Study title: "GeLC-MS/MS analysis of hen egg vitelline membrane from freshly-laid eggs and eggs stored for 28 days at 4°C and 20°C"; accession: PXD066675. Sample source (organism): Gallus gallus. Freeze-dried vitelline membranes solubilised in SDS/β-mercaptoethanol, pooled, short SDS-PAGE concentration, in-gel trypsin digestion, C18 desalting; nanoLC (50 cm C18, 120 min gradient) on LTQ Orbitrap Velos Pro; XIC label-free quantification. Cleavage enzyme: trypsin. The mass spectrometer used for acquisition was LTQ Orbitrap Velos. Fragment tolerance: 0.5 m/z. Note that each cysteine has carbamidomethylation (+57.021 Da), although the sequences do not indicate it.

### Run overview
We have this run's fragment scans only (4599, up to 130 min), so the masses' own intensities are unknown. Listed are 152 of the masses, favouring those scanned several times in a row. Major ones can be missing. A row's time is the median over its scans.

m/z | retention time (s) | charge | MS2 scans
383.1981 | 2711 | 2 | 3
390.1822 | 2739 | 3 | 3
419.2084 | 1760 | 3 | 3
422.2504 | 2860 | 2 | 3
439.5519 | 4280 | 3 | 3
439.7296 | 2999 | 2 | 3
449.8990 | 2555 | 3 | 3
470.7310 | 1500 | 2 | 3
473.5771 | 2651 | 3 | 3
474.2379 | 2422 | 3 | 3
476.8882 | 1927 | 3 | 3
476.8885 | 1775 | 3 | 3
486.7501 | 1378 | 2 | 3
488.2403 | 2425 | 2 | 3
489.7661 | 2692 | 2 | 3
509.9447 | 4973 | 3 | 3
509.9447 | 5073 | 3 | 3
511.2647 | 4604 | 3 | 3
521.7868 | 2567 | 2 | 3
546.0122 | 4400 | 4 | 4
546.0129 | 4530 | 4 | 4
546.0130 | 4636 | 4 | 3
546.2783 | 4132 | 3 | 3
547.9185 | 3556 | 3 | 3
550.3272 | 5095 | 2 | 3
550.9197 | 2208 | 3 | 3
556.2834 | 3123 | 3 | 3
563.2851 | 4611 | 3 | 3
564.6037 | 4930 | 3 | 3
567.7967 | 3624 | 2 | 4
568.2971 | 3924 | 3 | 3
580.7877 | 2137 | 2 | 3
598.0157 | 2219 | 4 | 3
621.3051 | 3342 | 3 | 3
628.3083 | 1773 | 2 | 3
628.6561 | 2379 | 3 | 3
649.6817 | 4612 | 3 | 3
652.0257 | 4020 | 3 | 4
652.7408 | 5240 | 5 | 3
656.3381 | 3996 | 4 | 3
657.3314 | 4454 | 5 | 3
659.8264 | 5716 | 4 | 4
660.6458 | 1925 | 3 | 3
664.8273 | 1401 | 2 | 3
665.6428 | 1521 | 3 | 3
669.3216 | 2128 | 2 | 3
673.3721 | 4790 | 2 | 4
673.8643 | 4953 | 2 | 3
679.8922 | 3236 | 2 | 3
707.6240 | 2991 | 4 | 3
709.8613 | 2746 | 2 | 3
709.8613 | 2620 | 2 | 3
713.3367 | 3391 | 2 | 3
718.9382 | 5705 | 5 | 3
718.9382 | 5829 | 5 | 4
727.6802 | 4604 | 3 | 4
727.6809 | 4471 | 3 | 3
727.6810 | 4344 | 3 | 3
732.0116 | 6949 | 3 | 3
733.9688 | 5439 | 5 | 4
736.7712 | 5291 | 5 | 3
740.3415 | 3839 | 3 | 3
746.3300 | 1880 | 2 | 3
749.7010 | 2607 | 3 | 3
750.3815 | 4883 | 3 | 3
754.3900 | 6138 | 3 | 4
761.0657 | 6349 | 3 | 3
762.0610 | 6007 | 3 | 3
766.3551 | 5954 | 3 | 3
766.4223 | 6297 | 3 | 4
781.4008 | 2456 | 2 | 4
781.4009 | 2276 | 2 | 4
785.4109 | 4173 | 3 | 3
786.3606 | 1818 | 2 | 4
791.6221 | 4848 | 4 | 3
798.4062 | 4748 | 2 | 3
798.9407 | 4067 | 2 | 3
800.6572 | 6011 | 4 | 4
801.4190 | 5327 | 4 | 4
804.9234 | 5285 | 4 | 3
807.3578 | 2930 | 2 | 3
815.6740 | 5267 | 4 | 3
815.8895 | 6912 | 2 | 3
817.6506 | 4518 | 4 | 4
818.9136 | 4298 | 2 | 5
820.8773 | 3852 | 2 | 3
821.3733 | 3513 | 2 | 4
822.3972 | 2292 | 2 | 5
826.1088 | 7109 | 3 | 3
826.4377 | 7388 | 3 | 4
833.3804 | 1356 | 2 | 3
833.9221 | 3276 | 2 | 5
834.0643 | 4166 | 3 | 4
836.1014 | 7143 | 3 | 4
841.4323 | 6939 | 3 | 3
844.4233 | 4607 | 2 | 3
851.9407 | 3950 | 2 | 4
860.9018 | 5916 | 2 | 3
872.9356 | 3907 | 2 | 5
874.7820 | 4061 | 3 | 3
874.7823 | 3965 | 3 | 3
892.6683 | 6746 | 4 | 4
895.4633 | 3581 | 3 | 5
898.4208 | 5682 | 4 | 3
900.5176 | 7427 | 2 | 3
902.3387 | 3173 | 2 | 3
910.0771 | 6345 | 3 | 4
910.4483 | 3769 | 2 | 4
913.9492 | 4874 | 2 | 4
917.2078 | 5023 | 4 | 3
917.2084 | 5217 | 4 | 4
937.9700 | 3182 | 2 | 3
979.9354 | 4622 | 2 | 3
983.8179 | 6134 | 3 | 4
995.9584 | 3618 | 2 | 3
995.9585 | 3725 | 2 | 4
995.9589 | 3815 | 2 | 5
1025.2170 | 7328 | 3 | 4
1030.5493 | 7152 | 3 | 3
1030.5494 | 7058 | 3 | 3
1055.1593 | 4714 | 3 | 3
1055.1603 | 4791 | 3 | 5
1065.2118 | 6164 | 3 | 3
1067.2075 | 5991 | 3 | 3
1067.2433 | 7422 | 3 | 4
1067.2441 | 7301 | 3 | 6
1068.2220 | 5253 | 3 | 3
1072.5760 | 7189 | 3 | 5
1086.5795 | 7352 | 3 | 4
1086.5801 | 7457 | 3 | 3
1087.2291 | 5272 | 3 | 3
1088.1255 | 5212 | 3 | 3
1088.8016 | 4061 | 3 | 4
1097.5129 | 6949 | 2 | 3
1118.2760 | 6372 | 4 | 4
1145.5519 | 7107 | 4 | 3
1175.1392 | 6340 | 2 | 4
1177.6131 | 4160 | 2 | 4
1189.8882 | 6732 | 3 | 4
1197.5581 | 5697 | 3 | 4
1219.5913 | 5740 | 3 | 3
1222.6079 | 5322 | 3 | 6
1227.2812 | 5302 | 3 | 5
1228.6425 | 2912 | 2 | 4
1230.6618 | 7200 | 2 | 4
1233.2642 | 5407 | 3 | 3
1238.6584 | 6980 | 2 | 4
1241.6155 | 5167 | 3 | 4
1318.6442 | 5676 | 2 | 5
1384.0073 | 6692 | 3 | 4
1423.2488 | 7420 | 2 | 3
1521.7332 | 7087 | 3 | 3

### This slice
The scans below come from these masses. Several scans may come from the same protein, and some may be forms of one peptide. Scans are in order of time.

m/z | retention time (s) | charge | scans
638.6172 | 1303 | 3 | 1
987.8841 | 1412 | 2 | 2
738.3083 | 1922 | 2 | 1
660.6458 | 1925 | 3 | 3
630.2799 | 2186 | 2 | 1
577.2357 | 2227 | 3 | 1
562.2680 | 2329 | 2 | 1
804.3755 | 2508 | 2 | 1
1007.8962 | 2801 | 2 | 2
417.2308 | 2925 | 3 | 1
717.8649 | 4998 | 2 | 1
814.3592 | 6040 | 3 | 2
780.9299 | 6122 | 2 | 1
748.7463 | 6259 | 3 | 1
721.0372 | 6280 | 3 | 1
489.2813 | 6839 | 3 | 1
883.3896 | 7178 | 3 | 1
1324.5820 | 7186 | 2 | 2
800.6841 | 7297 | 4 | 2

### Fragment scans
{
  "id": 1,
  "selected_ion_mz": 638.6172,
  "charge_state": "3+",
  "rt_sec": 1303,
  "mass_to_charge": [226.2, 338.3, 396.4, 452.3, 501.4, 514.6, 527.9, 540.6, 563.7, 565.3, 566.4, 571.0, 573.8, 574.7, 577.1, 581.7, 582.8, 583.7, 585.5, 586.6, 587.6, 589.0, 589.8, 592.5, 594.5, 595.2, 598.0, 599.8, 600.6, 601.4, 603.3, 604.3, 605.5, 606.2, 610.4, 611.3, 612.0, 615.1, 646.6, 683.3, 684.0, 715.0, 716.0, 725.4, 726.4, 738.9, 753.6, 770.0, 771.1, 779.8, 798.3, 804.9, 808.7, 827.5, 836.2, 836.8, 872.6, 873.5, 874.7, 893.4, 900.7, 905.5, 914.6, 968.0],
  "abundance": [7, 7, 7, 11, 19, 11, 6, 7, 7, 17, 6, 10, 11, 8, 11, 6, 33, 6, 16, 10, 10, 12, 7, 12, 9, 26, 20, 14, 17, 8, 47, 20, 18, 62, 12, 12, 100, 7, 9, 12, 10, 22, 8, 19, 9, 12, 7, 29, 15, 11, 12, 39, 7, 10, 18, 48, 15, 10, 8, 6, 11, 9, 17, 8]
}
Proposed sequence: no peptide assigned

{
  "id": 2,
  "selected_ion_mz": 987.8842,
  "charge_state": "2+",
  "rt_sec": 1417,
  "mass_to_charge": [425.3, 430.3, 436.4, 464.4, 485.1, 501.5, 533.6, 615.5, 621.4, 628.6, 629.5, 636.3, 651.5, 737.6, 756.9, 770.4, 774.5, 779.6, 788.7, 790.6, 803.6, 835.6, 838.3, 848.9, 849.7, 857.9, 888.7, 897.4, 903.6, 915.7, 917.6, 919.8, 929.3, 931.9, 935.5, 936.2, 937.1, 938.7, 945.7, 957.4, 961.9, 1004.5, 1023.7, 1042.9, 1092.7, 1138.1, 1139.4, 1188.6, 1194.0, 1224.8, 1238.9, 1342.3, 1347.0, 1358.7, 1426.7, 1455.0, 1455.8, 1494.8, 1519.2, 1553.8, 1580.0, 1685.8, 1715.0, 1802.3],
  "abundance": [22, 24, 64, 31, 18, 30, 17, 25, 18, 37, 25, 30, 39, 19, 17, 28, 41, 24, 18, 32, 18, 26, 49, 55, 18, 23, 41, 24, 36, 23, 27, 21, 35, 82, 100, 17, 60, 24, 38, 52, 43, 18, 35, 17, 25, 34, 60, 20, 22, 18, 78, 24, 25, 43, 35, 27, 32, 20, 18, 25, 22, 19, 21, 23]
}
Proposed sequence: TCCVDTTSDFHTCQDK
P(correct): 0.99
From: Gallinacin-11 (GAL11, Q6IV20)
Annotation:
651.5  y5
788.7  y6
935.5  y7
1238.9  y10
1553.8  y13
636.3  b5
838.3  b7
770.4  y6-H2O
917.6  y7-H2O
897.4  a8
1685.8  a14

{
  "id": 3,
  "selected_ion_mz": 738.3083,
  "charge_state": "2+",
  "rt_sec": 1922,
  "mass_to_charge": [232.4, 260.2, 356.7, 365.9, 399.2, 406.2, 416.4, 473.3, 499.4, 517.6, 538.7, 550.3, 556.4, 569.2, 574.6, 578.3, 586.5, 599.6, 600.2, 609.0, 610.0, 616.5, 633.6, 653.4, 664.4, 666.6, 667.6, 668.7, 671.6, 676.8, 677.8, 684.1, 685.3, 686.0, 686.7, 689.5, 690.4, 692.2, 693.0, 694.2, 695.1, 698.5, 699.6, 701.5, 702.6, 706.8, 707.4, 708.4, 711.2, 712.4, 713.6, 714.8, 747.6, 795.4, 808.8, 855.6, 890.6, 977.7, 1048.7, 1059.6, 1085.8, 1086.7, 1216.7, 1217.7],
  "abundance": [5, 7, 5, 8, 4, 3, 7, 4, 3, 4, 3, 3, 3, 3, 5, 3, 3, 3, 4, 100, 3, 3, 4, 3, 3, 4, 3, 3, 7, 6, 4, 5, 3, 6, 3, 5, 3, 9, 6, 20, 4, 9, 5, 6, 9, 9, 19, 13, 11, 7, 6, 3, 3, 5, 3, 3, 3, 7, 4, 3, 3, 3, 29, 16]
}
Proposed sequence: CVPAASCPCYYK
P(correct): 0.99
From: VWFD domain-containing protein (MUC5ACL, A0A8V0ZNE4)
Annotation:
473.3  y3
1048.7  y8
1216.7  y10
609.0  y10²⁺
260.2  b2
499.4  b5
586.5  b6
232.4  a2
1217.7  y10 M+1

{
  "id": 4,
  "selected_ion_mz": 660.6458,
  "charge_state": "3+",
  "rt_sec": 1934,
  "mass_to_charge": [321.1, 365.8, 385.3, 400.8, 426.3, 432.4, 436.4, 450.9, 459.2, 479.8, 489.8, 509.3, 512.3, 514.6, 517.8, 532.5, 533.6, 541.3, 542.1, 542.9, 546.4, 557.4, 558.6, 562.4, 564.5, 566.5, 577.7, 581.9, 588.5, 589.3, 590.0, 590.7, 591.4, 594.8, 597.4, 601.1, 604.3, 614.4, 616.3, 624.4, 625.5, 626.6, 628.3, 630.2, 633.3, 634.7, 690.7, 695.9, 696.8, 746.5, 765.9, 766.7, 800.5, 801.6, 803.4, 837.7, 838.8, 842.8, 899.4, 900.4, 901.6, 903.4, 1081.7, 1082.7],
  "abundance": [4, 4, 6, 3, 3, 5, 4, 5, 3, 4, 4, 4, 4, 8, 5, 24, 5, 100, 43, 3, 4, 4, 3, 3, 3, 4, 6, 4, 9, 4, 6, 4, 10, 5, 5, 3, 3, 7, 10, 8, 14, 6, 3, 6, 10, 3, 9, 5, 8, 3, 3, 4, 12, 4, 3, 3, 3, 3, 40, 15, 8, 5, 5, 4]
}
Proposed sequence: SERGSAPDVPM(ox)QNYGSLR
P(correct): 0.30
Other contenders: SERGSAPDVP(ox)MQNYGSLR, 0.05; anything else, 0.65
From: Vitellogenin-2 (VTG2, P02845), if the peptide is right
Annotation for the first candidate:
432.4  y4
1081.7  y9
541.3  y9²⁺
696.8  y12²⁺
588.5  b6
800.5  b8
899.4  b9
532.5  y9-H2O²⁺
589.3  b6 M+1
801.6  b8 M+1
900.4  b9 M+1
1082.7  y9 M+1

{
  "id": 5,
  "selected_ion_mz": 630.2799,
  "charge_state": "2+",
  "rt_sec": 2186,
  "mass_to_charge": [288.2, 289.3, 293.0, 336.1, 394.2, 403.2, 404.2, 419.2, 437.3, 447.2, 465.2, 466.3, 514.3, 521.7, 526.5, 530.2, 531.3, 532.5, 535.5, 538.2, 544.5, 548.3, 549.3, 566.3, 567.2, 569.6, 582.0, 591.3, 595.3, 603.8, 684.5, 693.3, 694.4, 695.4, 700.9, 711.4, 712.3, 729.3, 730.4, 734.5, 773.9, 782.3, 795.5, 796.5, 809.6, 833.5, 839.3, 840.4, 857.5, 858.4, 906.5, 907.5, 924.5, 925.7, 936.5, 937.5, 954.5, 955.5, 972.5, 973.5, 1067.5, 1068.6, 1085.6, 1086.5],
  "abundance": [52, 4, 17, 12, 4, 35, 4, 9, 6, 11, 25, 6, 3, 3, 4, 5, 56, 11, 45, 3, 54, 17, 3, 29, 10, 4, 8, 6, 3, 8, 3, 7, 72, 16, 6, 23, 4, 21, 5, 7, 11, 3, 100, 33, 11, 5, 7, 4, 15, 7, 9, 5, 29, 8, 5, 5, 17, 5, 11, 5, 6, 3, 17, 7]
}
Proposed sequence: GDYETYQDIR
P(correct): 0.99
From: VWFD domain-containing protein (MUC5ACL, A0A8V0ZNE4)
Annotation:
288.2  y2
403.2  y3
531.3  y4
694.4  y5
795.5  y6
924.5  y7
544.5  y8²⁺
336.1  b3
465.2  b4
566.3  b5
729.3  b6
857.5  b7
972.5  b8
1085.6  b9
514.3  y4-NH3
906.5  y7-H2O
535.5  y8-H2O²⁺
447.2  b4-H2O
548.3  b5-H2O
711.4  b6-H2O
839.3  b7-H2O
954.5  b8-H2O
1067.5  b9-H2O
437.3  a4
538.2  a5
404.2  y3 M+1
466.3  b4 M+1
549.3  b5-H2O M+1
567.2  b5 M+1
695.4  y5 M+1
712.3  b6-H2O M+1
730.4  b6 M+1
796.5  y6 M+1
858.4  b7 M+1
925.7  y7 M+1
973.5  b8 M+1
1086.5  b9 M+1

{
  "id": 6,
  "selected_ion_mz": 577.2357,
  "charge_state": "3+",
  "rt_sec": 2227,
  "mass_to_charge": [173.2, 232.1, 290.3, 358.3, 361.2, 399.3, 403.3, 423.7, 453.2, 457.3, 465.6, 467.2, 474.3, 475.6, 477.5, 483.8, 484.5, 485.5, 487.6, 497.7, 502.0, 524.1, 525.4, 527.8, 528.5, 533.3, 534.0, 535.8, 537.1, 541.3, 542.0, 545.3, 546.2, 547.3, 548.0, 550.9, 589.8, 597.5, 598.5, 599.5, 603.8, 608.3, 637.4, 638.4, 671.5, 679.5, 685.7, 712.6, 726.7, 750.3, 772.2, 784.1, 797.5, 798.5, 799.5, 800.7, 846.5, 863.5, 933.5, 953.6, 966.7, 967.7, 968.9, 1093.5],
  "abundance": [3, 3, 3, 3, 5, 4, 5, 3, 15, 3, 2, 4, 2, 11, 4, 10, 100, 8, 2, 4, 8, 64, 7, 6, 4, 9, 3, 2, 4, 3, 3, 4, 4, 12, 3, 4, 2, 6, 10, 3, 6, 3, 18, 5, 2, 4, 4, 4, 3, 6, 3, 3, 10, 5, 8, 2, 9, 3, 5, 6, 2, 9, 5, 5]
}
Proposed sequence: YDEHECVCIYEGR
P(correct): 0.99
From: VWFD domain-containing protein (MUC5ACL, A0A8V0ZNE4)
Annotation:
361.2  y3
524.1  y4
637.4  y5
797.5  y6
399.3  y6²⁺
484.5  y11³⁺
784.1  y12²⁺
545.3  b4
933.5  b7
467.2  b7²⁺
1093.5  b8
547.3  b8²⁺
603.8  b9²⁺
638.4  y5 M+1
798.5  y6 M+1

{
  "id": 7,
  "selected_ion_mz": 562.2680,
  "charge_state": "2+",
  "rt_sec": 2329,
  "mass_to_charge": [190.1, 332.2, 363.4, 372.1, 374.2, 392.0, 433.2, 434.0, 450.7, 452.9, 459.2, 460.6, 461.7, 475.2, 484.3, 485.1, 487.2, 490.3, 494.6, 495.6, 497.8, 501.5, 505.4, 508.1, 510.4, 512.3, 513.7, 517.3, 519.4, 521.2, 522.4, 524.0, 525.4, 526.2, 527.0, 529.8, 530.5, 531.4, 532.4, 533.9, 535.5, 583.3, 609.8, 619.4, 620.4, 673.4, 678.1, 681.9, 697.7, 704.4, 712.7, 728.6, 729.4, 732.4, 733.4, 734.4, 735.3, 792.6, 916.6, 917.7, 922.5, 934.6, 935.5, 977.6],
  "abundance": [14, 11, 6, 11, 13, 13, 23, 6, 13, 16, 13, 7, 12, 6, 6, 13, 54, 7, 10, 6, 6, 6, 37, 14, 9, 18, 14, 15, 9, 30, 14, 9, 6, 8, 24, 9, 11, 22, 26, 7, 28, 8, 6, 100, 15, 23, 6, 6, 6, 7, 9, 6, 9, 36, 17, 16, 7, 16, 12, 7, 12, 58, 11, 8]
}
Proposed sequence: (ac)-M(ox)DSISVTNAK
P(correct): 0.99
From: Ovalbumin-related protein Y (SERPINB14B, P01014)
Annotation:
332.2  y3
433.2  y4
532.4  y5
619.4  y6
732.4  y7
934.6  y9
190.1  b1
392.0  b3
505.4  b4
977.6  b9
374.2  b3-H2O
487.2  b4-H2O
673.4  b6-H2O
620.4  y6 M+1
733.4  y7 M+1
935.5  y9 M+1

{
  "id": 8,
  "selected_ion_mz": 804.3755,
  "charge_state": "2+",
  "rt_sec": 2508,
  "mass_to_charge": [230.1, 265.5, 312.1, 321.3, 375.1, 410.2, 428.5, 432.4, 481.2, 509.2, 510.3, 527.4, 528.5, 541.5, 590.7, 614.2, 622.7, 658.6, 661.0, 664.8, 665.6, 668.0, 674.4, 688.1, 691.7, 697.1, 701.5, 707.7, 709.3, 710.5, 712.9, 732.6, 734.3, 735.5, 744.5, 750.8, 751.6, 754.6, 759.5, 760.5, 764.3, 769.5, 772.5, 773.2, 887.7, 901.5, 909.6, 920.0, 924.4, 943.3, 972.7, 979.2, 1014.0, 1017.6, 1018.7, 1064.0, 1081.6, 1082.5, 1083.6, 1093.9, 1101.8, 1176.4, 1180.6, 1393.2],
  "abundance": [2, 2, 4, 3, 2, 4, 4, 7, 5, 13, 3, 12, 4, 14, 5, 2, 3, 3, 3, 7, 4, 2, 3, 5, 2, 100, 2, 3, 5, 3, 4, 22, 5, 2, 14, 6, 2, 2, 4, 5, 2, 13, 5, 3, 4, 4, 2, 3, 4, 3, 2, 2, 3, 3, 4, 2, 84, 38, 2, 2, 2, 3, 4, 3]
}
Proposed sequence: GSAPDVPM(ox)QNYGSLR
P(correct): 0.60
Other contenders: GSAPDVP(ox)MQNYGSLR, 0.15; anything else, 0.25
From: Vitellogenin-2 (VTG2, P02845), if the peptide is right
Annotation for the first candidate:
432.4  y4
709.3  y6
1081.6  y9
541.5  y9²⁺
1180.6  y10
697.1  y12²⁺
732.6  y13²⁺
428.5  b5
527.4  b6
1176.4  b11
410.2  b5-H2O
509.2  b6-H2O
510.3  b6-H2O M+1
528.5  b6 M+1
1082.5  y9 M+1

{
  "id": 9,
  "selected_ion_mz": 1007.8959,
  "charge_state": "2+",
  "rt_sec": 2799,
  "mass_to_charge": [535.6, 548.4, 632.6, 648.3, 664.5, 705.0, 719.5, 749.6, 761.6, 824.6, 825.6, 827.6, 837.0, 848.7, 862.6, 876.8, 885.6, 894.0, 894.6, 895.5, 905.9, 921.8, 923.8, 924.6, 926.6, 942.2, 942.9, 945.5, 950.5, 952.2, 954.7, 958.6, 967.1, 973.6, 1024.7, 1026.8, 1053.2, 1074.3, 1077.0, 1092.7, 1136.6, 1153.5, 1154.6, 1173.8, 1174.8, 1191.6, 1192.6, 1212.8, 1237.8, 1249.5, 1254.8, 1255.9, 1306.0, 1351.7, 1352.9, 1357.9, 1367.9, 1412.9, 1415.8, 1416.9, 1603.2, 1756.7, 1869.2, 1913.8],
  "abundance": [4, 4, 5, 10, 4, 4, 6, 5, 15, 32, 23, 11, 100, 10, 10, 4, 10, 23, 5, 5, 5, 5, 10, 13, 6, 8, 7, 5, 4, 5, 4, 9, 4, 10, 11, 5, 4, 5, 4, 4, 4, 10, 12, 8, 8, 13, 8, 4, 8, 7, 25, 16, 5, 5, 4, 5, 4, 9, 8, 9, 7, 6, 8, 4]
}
Proposed sequence: LDDPCCTETVCECDIK
P(correct): 0.99
From: Mucin-5B (MUC5B, Q98UI9)
Annotation:
535.6  y4
664.5  y5
824.6  y6
923.8  y7
1024.7  y8
1153.5  y9
1254.8  y10
894.0  y14²⁺
761.6  b6
862.6  b7
1092.7  b9
1191.6  b10
1351.7  b11
1136.6  y9-NH3
1237.8  y10-NH3
827.6  y13-H2O²⁺
973.6  b8-H2O
1173.8  b10-H2O
1192.6  b10 M+1
1255.9  y10 M+1

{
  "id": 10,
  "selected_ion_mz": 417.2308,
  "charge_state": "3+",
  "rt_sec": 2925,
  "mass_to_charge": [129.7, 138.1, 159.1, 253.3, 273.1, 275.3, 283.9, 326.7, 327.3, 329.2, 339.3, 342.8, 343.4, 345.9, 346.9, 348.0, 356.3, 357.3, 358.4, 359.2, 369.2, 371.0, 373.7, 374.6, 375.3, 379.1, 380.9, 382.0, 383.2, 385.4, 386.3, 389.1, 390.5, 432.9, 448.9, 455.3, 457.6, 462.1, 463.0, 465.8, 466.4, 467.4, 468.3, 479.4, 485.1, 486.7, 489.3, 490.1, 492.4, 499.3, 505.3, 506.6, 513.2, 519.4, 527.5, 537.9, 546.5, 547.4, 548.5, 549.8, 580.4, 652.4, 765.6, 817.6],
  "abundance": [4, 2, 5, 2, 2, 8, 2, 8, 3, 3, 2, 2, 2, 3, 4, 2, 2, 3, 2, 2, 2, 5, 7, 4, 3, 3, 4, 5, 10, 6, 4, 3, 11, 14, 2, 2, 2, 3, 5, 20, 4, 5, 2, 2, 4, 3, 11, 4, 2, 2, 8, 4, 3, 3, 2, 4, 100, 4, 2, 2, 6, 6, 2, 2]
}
Proposed sequence: GTNLVLFN(deam)DKK
P(correct): 0.98
From: Mucin-5B (MUC5B, Q98UI9)
Annotation:
275.3  y2
505.3  y4
652.4  y5
383.2  y6²⁺
432.9  y7²⁺
489.3  y8²⁺
546.5  y9²⁺
159.1  b2
273.1  b3
369.2  b4-NH3
580.4  b6-H2O

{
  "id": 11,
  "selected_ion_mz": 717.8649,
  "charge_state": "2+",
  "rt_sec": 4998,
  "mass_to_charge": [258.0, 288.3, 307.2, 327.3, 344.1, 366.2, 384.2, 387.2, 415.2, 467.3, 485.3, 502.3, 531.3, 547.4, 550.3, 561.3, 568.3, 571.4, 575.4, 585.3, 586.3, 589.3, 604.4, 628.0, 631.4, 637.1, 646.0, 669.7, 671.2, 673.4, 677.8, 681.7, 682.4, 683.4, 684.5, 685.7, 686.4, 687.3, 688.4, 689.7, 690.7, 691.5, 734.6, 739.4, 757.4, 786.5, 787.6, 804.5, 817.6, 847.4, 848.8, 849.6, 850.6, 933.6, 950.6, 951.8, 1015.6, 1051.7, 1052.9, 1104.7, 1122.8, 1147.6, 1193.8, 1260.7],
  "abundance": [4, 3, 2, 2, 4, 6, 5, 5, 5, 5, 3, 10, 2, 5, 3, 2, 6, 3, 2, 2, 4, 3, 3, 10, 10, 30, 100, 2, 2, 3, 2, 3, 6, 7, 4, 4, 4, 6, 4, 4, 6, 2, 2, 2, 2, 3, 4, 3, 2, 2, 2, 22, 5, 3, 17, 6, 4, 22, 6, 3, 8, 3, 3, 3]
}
Proposed sequence: GSPAATTFAEDVLR
P(correct): 0.99
From: Solute carrier family 39 member 8 (SLC39A8, A0A8V0XRS0)
Annotation:
288.3  y2
387.2  y3
502.3  y4
631.4  y5
849.6  y7
950.6  y8
1051.7  y9
1122.8  y10
1193.8  y11
646.0  y12²⁺
384.2  b5
586.3  b7
804.5  b9
1147.6  b12
1260.7  b13
1104.7  y10-H2O
637.1  y12-H2O²⁺
366.2  b5-H2O
467.3  b6-H2O
568.3  b7-H2O
786.5  b9-H2O
850.6  y7 M+1
951.8  y8 M+1
1052.9  y9 M+1

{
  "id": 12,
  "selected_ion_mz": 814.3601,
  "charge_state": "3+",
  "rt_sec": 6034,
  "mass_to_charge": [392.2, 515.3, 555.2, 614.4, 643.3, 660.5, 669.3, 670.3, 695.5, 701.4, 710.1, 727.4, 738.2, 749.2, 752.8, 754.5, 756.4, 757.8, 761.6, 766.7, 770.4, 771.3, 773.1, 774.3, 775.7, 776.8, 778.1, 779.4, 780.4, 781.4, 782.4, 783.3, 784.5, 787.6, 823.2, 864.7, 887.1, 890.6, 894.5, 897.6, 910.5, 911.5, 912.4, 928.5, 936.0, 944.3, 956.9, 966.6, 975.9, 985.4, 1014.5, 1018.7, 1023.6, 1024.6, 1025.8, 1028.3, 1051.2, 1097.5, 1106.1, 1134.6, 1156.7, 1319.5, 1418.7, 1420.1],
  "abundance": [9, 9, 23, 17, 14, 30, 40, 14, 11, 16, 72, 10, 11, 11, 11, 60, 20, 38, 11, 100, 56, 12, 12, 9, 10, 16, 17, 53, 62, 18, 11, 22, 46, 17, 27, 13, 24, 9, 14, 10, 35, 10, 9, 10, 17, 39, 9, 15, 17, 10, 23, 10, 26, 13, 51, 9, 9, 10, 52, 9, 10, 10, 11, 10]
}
Proposed sequence: RFDFEGDCEYVLIQNYCGR
P(correct): 0.99
From: VWFD domain-containing protein (MUC5ACL, A0A8V0ZNE4)
Annotation:
392.2  y3
555.2  y4
669.3  y5
910.5  y7
1023.6  y8
643.3  y10²⁺
695.5  b5
1156.7  b9
1319.5  b10
660.5  b10²⁺
1418.7  b11
710.1  b11²⁺
766.7  b12²⁺
823.2  b13²⁺
887.1  b14²⁺
944.3  b15²⁺
1025.8  b16²⁺
670.3  y5 M+1
911.5  y7 M+1
1024.6  y8 M+1

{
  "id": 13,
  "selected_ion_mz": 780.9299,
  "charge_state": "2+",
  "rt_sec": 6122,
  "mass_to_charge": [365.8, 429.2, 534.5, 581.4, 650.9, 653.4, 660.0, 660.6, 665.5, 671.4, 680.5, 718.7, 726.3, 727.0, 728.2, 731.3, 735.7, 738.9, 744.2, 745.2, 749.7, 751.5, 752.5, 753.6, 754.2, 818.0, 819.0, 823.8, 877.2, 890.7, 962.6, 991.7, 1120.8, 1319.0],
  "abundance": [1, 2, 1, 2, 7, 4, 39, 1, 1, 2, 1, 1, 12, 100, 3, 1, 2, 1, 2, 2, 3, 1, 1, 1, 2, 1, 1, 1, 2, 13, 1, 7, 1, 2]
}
Proposed sequence: ELPTETPLVSAYLK
P(correct): 0.90
From: Vitellogenin-2 (VTG2, P02845)
Annotation:
581.4  y5
890.7  y8
991.7  y9
660.0  y12²⁺
650.9  y12-H2O²⁺
653.4  b6-H2O

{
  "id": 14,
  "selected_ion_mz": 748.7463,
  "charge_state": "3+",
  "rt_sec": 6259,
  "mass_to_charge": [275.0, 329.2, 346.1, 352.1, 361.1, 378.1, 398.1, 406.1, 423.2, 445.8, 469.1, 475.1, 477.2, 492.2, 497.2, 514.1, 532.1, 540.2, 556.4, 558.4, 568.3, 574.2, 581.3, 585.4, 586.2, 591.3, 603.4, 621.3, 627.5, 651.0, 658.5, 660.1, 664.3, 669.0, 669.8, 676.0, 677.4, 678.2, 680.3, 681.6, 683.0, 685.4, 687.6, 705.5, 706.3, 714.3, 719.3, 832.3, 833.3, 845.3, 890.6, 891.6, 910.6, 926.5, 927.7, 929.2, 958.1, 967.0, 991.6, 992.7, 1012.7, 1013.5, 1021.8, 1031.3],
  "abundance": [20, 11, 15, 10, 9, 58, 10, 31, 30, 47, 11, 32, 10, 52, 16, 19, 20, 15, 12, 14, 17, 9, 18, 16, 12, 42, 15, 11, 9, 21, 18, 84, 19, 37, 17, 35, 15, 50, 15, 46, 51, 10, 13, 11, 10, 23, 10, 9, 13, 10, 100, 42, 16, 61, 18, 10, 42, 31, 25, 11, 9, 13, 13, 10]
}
Against scan 13, this peptide measures about 683.37 Da heavier. Recurring here: scan 13's y5, y8, y9 and y12²⁺.
Proposed sequence: ALQGWKELPTETPLVSAYLK
P(correct): 0.90
From: Vitellogenin-2 (VTG2, P02845)
Annotation:
423.2  y3
581.3  y5
680.3  y6
890.6  y8
445.8  y8²⁺
991.6  y9
660.1  y12²⁺
845.3  y15²⁺
967.0  y17²⁺
556.4  b5
926.5  b8
627.5  b11²⁺
678.2  b12²⁺
669.0  b12-H2O²⁺
891.6  y8 M+1
927.7  b8 M+1
992.7  y9 M+1

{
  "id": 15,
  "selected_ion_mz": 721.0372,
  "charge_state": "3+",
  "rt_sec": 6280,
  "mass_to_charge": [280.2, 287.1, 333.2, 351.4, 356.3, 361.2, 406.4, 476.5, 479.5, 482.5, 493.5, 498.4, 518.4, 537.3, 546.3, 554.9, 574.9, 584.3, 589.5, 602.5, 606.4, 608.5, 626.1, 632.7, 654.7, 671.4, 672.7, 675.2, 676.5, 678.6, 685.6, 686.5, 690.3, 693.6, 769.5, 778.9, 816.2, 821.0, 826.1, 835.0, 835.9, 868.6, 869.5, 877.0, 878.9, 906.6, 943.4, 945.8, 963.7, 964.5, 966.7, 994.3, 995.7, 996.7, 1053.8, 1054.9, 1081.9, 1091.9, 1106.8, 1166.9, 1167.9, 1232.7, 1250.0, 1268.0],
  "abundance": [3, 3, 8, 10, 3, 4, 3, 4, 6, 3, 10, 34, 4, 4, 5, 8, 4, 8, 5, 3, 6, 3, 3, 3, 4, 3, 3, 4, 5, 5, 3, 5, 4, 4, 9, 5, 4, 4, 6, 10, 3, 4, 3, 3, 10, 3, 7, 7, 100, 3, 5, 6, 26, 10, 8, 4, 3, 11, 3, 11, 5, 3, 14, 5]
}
Proposed sequence: LYVDKTFSVLPEYLSCAR
P(correct): 0.99
From: Ovalbumin-related protein Y (SERPINB14B, P01014)
Annotation:
406.4  y3
493.5  y4
606.4  y5
769.5  y6
995.7  y8
498.4  y8²⁺
554.9  y9²⁺
943.4  y16²⁺
1053.8  b9
1166.9  b10
584.3  b10²⁺
632.7  b11²⁺
835.0  b14²⁺
878.9  b15²⁺
994.3  b17²⁺
589.5  y5-NH3
602.5  b5-NH3
996.7  y8 M+1
1054.9  b9 M+1
1167.9  b10 M+1

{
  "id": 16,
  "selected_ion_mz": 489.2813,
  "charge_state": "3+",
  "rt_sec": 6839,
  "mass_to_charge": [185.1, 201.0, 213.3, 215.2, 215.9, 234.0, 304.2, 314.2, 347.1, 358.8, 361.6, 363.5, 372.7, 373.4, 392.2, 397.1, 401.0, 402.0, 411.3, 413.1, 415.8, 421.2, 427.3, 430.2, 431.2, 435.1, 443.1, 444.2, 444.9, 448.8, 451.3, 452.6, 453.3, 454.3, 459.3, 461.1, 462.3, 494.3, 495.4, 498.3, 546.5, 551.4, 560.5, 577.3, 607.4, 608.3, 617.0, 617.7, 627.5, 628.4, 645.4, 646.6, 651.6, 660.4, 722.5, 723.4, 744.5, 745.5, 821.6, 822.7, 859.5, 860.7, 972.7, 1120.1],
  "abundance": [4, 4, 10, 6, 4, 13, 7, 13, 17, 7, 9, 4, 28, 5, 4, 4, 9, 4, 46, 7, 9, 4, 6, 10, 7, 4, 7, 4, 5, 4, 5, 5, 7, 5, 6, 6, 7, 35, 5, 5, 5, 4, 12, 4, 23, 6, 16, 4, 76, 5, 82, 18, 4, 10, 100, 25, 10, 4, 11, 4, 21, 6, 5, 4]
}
Proposed sequence: VITPSFVDIFISK
P(correct): 0.99
From: Ig mu chain C region (P01875)
Annotation:
494.3  y4
607.4  y5
722.5  y6
361.6  y6²⁺
821.6  y7
627.5  y11²⁺
213.3  b2
498.3  b5
645.4  b6
744.5  b7
372.7  b7²⁺
859.5  b8
430.2  b8²⁺
972.7  b9
560.5  b10²⁺
617.0  b11²⁺
660.4  b12²⁺
421.2  b8-H2O²⁺
185.1  a2
314.2  b3 or b6-H2O²⁺
411.3  b4 or y7²⁺
495.4  y4 M+1
608.3  y5 M+1
646.6  b6 M+1
723.4  y6 M+1
745.5  b7 M+1
822.7  y7 M+1
860.7  b8 M+1

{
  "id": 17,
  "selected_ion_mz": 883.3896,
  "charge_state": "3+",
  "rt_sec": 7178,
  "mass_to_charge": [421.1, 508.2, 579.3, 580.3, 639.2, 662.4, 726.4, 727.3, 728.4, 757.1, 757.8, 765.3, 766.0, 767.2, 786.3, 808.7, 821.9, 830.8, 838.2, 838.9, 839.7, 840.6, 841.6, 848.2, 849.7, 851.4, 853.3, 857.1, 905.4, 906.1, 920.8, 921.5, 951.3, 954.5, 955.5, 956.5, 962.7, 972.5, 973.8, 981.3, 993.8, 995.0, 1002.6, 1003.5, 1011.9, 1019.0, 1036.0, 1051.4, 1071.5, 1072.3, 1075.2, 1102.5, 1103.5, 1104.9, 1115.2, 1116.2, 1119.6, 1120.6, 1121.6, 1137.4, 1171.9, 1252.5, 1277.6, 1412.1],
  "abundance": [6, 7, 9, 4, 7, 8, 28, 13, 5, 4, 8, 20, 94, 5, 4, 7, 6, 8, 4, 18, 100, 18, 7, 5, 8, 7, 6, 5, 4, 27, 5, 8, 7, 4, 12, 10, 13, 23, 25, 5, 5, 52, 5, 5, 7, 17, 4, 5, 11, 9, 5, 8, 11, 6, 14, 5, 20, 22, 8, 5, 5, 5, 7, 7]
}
Proposed sequence: NFDGDIFYFPGVCNYIFASNCK
P(correct): 0.99
From: VWFD domain-containing protein (MUC5ACL, A0A8V0ZNE4)
Annotation:
508.2  y4
579.3  y5
726.4  y6
1002.6  y8
765.3  y13²⁺
838.9  y14²⁺
662.4  b6
972.5  b8
1119.6  b9
905.4  b15²⁺
954.5  b8-H2O
955.5  b8-NH3
1102.5  b9-NH3
580.3  y5 M+1
727.3  y6 M+1

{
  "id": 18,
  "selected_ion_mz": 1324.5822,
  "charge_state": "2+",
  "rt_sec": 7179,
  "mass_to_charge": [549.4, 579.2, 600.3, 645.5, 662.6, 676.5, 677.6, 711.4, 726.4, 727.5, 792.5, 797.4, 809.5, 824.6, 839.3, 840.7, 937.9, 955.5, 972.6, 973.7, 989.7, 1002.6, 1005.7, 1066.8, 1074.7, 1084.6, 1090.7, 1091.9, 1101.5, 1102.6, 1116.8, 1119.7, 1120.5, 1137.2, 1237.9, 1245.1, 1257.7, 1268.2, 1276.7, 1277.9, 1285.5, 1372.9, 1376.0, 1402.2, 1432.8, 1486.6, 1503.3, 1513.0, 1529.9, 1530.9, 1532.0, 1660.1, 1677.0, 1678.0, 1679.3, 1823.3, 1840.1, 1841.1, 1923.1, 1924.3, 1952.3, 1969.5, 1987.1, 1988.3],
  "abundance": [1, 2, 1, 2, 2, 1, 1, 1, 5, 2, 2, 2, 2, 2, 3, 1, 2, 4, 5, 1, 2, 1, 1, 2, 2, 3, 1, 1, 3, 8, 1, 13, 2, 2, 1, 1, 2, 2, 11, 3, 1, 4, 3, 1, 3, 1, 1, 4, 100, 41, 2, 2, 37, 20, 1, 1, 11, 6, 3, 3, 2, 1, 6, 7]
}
Same neutral mass as scan 17, at another charge and at about the same time. Recurring here: scan 17's b8, b9, y6 and y14²⁺.
Proposed sequence: NFDGDIFYFPGVCNYIFASNCK
P(correct): 0.99
From: VWFD domain-containing protein (MUC5ACL, A0A8V0ZNE4)
Annotation:
726.4  y6
1276.7  y10
1376.0  y11
1432.8  y12
1529.9  y13
1677.0  y14
839.3  y14²⁺
1840.1  y15
1987.1  y16
809.5  b7
972.6  b8
1119.7  b9
1372.9  b12
1923.1  b16
955.5  b8-NH3
1101.5  b9-H2O
1102.6  b9-NH3
727.5  y6 M+1
973.7  b8 M+1
1120.5  b9 M+1
1530.9  y13 M+1
1678.0  y14 M+1
1841.1  y15 M+1

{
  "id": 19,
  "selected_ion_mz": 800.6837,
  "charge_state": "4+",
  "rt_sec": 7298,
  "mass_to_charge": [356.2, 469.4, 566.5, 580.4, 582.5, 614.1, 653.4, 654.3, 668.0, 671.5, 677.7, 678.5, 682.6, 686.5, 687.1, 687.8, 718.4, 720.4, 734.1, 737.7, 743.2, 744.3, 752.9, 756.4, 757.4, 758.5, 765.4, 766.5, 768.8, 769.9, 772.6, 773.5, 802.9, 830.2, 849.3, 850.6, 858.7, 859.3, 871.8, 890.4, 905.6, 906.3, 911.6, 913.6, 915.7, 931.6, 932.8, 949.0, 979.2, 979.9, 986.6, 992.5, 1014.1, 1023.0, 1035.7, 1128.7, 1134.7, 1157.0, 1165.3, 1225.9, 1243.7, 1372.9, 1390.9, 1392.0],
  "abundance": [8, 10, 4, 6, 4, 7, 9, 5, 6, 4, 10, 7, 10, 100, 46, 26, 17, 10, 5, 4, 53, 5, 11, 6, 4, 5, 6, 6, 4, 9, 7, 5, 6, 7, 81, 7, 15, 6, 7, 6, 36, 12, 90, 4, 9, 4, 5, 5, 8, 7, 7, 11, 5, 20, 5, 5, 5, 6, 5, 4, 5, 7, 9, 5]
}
Proposed sequence: ILELPYASGDLSMLVLLPDEVSGLERIEK
P(correct): 0.90
From: Ovalbumin-related protein Y (SERPINB14B, P01014)
Annotation:
931.6  y8
686.5  y12²⁺
743.2  y13²⁺
849.3  y15²⁺
905.6  y16²⁺
1128.7  y20²⁺
911.6  y25³⁺
356.2  b3
469.4  b4
566.5  b5
1390.9  b13
858.7  b16²⁺
913.6  y8-H2O
1392.0  b13 M+1

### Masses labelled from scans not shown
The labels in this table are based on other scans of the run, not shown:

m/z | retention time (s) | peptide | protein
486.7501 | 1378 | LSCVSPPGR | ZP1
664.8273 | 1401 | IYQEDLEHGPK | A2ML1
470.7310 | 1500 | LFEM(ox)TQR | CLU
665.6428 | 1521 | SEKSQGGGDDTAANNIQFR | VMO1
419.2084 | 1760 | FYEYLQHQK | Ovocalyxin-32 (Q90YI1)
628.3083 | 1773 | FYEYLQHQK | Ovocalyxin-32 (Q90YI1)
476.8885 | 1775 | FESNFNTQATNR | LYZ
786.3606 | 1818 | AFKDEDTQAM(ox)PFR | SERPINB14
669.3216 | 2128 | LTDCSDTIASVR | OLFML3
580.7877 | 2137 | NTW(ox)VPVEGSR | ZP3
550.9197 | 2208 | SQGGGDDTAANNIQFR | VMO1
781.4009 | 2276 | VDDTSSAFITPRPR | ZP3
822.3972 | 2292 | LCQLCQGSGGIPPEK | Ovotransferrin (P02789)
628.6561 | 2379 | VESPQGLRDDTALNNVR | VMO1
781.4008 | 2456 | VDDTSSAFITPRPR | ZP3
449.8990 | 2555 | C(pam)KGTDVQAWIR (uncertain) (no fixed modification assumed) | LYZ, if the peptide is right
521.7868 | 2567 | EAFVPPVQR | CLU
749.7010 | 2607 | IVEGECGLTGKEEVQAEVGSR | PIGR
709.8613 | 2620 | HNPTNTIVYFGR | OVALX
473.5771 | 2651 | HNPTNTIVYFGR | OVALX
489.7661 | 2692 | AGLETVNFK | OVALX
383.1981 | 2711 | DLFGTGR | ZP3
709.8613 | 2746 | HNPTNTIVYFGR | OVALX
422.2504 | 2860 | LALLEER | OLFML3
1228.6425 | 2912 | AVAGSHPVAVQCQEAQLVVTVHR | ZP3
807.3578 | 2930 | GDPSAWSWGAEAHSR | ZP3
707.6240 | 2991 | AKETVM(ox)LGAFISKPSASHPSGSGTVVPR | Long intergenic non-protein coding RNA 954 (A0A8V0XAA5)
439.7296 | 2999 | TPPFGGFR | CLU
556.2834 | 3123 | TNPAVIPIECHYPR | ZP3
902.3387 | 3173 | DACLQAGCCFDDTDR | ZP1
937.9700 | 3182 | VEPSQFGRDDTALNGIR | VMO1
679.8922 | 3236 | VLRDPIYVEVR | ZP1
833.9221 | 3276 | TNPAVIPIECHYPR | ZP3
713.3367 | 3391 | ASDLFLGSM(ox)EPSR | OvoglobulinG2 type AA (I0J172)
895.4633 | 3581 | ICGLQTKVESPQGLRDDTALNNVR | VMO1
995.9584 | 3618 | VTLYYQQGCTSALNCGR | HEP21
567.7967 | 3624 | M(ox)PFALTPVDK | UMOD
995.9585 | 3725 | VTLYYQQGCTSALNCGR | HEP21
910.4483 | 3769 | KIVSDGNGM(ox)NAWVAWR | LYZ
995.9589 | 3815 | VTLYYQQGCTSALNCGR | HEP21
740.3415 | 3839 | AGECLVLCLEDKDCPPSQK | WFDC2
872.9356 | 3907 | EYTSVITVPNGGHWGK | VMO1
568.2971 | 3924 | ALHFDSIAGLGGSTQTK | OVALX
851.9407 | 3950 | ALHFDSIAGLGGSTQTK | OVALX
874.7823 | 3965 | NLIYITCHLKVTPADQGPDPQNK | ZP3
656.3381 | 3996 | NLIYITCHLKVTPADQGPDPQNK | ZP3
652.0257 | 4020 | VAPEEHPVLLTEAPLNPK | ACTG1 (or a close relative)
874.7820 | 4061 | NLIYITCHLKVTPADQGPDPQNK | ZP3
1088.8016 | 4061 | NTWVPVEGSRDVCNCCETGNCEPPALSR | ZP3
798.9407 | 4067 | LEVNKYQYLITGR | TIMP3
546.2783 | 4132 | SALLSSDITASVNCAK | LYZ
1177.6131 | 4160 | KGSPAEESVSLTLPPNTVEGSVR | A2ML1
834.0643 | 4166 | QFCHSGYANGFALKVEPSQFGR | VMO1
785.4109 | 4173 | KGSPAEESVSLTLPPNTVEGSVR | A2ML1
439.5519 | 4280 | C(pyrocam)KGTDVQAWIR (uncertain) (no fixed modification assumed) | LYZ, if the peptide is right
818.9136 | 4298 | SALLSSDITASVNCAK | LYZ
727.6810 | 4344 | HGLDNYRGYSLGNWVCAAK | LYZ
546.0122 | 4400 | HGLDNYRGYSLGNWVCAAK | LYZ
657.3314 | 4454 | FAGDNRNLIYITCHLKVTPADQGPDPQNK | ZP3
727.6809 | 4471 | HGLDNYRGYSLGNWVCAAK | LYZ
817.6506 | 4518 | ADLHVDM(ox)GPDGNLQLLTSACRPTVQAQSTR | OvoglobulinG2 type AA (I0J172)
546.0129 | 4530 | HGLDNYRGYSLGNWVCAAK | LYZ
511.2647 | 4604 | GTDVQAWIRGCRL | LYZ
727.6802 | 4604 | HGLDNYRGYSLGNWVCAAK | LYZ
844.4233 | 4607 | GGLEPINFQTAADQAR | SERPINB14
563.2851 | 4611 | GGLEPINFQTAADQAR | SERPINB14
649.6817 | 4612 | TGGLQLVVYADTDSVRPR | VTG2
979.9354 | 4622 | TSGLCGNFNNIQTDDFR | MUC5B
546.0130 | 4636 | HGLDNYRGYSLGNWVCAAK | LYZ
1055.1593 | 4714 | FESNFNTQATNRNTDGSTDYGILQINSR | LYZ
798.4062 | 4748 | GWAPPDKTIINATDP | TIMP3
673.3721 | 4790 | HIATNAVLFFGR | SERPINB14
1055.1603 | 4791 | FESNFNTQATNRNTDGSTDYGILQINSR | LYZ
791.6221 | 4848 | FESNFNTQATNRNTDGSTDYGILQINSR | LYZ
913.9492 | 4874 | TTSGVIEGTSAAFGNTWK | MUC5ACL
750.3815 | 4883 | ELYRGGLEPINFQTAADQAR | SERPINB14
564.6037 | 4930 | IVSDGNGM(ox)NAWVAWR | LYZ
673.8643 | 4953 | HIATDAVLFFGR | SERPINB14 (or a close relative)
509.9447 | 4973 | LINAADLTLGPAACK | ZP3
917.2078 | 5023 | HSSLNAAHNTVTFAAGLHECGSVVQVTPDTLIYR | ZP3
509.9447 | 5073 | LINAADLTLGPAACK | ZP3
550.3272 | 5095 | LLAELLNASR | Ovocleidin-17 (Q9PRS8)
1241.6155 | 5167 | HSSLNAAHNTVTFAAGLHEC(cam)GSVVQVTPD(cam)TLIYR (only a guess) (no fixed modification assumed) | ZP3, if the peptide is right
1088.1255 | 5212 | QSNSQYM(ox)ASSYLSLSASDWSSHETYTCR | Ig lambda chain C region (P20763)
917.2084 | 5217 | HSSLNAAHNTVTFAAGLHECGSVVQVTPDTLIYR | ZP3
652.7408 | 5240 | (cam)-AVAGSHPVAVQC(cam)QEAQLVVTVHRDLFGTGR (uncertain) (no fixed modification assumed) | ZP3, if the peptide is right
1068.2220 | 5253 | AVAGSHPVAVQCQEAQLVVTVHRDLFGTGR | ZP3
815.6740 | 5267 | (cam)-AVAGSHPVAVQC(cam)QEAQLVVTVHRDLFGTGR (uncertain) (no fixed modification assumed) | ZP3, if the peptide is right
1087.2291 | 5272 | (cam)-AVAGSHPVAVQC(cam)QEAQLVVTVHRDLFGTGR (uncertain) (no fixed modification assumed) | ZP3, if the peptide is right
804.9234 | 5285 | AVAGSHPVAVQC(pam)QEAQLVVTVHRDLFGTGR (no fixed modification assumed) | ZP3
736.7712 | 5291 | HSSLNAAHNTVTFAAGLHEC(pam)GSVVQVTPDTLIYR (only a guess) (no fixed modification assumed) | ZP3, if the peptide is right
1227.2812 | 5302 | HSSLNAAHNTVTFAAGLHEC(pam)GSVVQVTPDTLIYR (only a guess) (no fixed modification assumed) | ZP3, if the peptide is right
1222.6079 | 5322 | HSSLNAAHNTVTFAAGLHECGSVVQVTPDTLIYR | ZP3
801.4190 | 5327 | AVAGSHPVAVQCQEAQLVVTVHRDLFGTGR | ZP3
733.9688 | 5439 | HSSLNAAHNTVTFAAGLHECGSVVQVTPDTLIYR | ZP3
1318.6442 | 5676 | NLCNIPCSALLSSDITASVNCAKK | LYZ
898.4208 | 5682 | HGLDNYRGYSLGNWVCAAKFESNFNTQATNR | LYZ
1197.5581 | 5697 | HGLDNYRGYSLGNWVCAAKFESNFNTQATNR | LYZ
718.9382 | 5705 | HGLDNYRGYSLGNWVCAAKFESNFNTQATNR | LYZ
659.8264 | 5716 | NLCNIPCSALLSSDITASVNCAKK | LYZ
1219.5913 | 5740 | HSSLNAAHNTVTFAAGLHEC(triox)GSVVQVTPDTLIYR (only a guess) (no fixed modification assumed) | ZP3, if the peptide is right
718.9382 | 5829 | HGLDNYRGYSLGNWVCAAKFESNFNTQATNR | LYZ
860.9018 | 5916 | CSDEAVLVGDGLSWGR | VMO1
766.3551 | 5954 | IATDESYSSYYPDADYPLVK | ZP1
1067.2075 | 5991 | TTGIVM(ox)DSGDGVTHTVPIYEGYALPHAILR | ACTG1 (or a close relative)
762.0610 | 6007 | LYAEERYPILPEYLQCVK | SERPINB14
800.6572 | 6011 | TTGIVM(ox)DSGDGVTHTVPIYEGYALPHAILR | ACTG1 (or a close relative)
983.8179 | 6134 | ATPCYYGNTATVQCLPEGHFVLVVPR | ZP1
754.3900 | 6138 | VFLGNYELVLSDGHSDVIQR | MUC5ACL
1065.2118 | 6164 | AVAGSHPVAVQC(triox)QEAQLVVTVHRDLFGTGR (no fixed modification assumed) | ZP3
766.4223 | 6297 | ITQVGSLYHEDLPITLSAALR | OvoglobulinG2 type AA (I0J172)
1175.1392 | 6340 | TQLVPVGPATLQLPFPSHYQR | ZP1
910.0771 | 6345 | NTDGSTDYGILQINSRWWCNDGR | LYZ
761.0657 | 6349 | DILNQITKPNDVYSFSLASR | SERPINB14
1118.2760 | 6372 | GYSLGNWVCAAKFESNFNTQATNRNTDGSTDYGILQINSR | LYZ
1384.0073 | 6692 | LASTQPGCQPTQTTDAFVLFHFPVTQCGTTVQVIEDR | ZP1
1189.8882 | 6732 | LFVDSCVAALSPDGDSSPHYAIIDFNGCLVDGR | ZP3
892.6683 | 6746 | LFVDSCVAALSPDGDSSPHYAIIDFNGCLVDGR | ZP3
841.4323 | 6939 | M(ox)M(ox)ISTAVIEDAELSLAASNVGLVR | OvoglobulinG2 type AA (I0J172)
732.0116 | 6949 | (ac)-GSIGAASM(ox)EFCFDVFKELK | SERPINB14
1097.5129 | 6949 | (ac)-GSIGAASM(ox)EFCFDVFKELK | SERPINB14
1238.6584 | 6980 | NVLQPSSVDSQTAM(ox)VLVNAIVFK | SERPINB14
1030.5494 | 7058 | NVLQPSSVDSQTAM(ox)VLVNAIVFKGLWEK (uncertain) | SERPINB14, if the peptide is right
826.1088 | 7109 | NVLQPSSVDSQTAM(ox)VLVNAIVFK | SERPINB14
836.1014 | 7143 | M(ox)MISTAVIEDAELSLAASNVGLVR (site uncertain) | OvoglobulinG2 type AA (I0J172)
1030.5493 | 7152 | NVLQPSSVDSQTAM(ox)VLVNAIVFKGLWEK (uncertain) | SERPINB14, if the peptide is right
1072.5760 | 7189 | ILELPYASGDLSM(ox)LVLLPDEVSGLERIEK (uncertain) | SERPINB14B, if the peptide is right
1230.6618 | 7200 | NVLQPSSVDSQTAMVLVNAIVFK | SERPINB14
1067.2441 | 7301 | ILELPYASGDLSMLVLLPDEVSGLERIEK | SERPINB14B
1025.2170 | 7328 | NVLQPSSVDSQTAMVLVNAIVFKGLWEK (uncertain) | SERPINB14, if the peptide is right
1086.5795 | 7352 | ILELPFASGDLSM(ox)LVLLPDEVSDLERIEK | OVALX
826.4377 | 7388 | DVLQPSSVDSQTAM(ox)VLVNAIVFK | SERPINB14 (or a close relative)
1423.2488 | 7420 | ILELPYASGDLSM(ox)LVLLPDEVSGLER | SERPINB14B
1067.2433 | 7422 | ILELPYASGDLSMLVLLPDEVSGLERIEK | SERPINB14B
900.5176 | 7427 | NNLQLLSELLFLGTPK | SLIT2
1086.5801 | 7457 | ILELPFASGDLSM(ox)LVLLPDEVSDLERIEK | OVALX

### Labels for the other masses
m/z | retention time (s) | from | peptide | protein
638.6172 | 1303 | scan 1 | unknown | -
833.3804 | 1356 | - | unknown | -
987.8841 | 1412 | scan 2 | TCCVDTTSDFHTCQDK | GAL11
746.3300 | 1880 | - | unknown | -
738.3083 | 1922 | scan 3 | CVPAASCPCYYK | MUC5ACL
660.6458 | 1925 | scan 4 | SERGSAPDVPM(ox)QNYGSLR (only a guess) | VTG2, if the peptide is right
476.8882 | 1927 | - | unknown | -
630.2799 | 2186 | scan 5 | GDYETYQDIR | MUC5ACL
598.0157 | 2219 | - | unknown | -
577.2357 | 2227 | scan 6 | YDEHECVCIYEGR | MUC5ACL
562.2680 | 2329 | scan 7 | (ac)-M(ox)DSISVTNAK | SERPINB14B
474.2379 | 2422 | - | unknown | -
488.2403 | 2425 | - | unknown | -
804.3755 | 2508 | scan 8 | GSAPDVPM(ox)QNYGSLR (uncertain) | VTG2, if the peptide is right
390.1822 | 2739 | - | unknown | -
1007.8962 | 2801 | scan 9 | LDDPCCTETVCECDIK | MUC5B
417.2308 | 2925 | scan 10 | GTNLVLFN(deam)DKK | MUC5B
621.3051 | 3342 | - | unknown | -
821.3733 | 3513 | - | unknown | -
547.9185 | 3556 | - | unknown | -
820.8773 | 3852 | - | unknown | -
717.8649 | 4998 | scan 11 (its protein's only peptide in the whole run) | GSPAATTFAEDVLR | SLC39A8 (rests on one peptide)
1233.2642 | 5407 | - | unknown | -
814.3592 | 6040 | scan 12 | RFDFEGDCEYVLIQNYCGR | MUC5ACL
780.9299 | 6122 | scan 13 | ELPTETPLVSAYLK | VTG2
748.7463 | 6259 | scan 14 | ALQGWKELPTETPLVSAYLK | VTG2
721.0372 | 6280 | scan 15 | LYVDKTFSVLPEYLSCAR | SERPINB14B
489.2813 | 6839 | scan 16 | VITPSFVDIFISK | Ig mu chain C region (P01875)
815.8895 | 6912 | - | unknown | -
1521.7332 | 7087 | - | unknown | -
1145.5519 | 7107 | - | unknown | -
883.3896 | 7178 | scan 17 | NFDGDIFYFPGVCNYIFASNCK | MUC5ACL
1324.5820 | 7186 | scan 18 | NFDGDIFYFPGVCNYIFASNCK | MUC5ACL
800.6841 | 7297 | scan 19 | ILELPYASGDLSMLVLLPDEVSGLERIEK | SERPINB14B

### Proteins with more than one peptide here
- Scans 3, 5, 6, 12, 17 and 18: 5 peptides of VWFD domain-containing protein (MUC5ACL, A0A8V0ZNE4). These scans cover residues 93-114, 759-770, 921-939, 1266-1278 and 1549-1558 of its 2139 residues.
- Scans 7, 15 and 19: 3 peptides of Ovalbumin-related protein Y (SERPINB14B, P01014). These scans cover residues 1-10, 106-123 and 230-258 of its 388 residues.
- Scans 9 and 10: 2 peptides of Mucin-5B (MUC5B, Q98UI9). These scans cover residues 1509-1519 and 1821-1836 of its 2108 residues.
- Scans 13 and 14: 2 peptides of Vitellogenin-2 (VTG2, P02845). These scans cover residues 713-732 of its 1850 residues. Scans 4 and 8 may belong here too.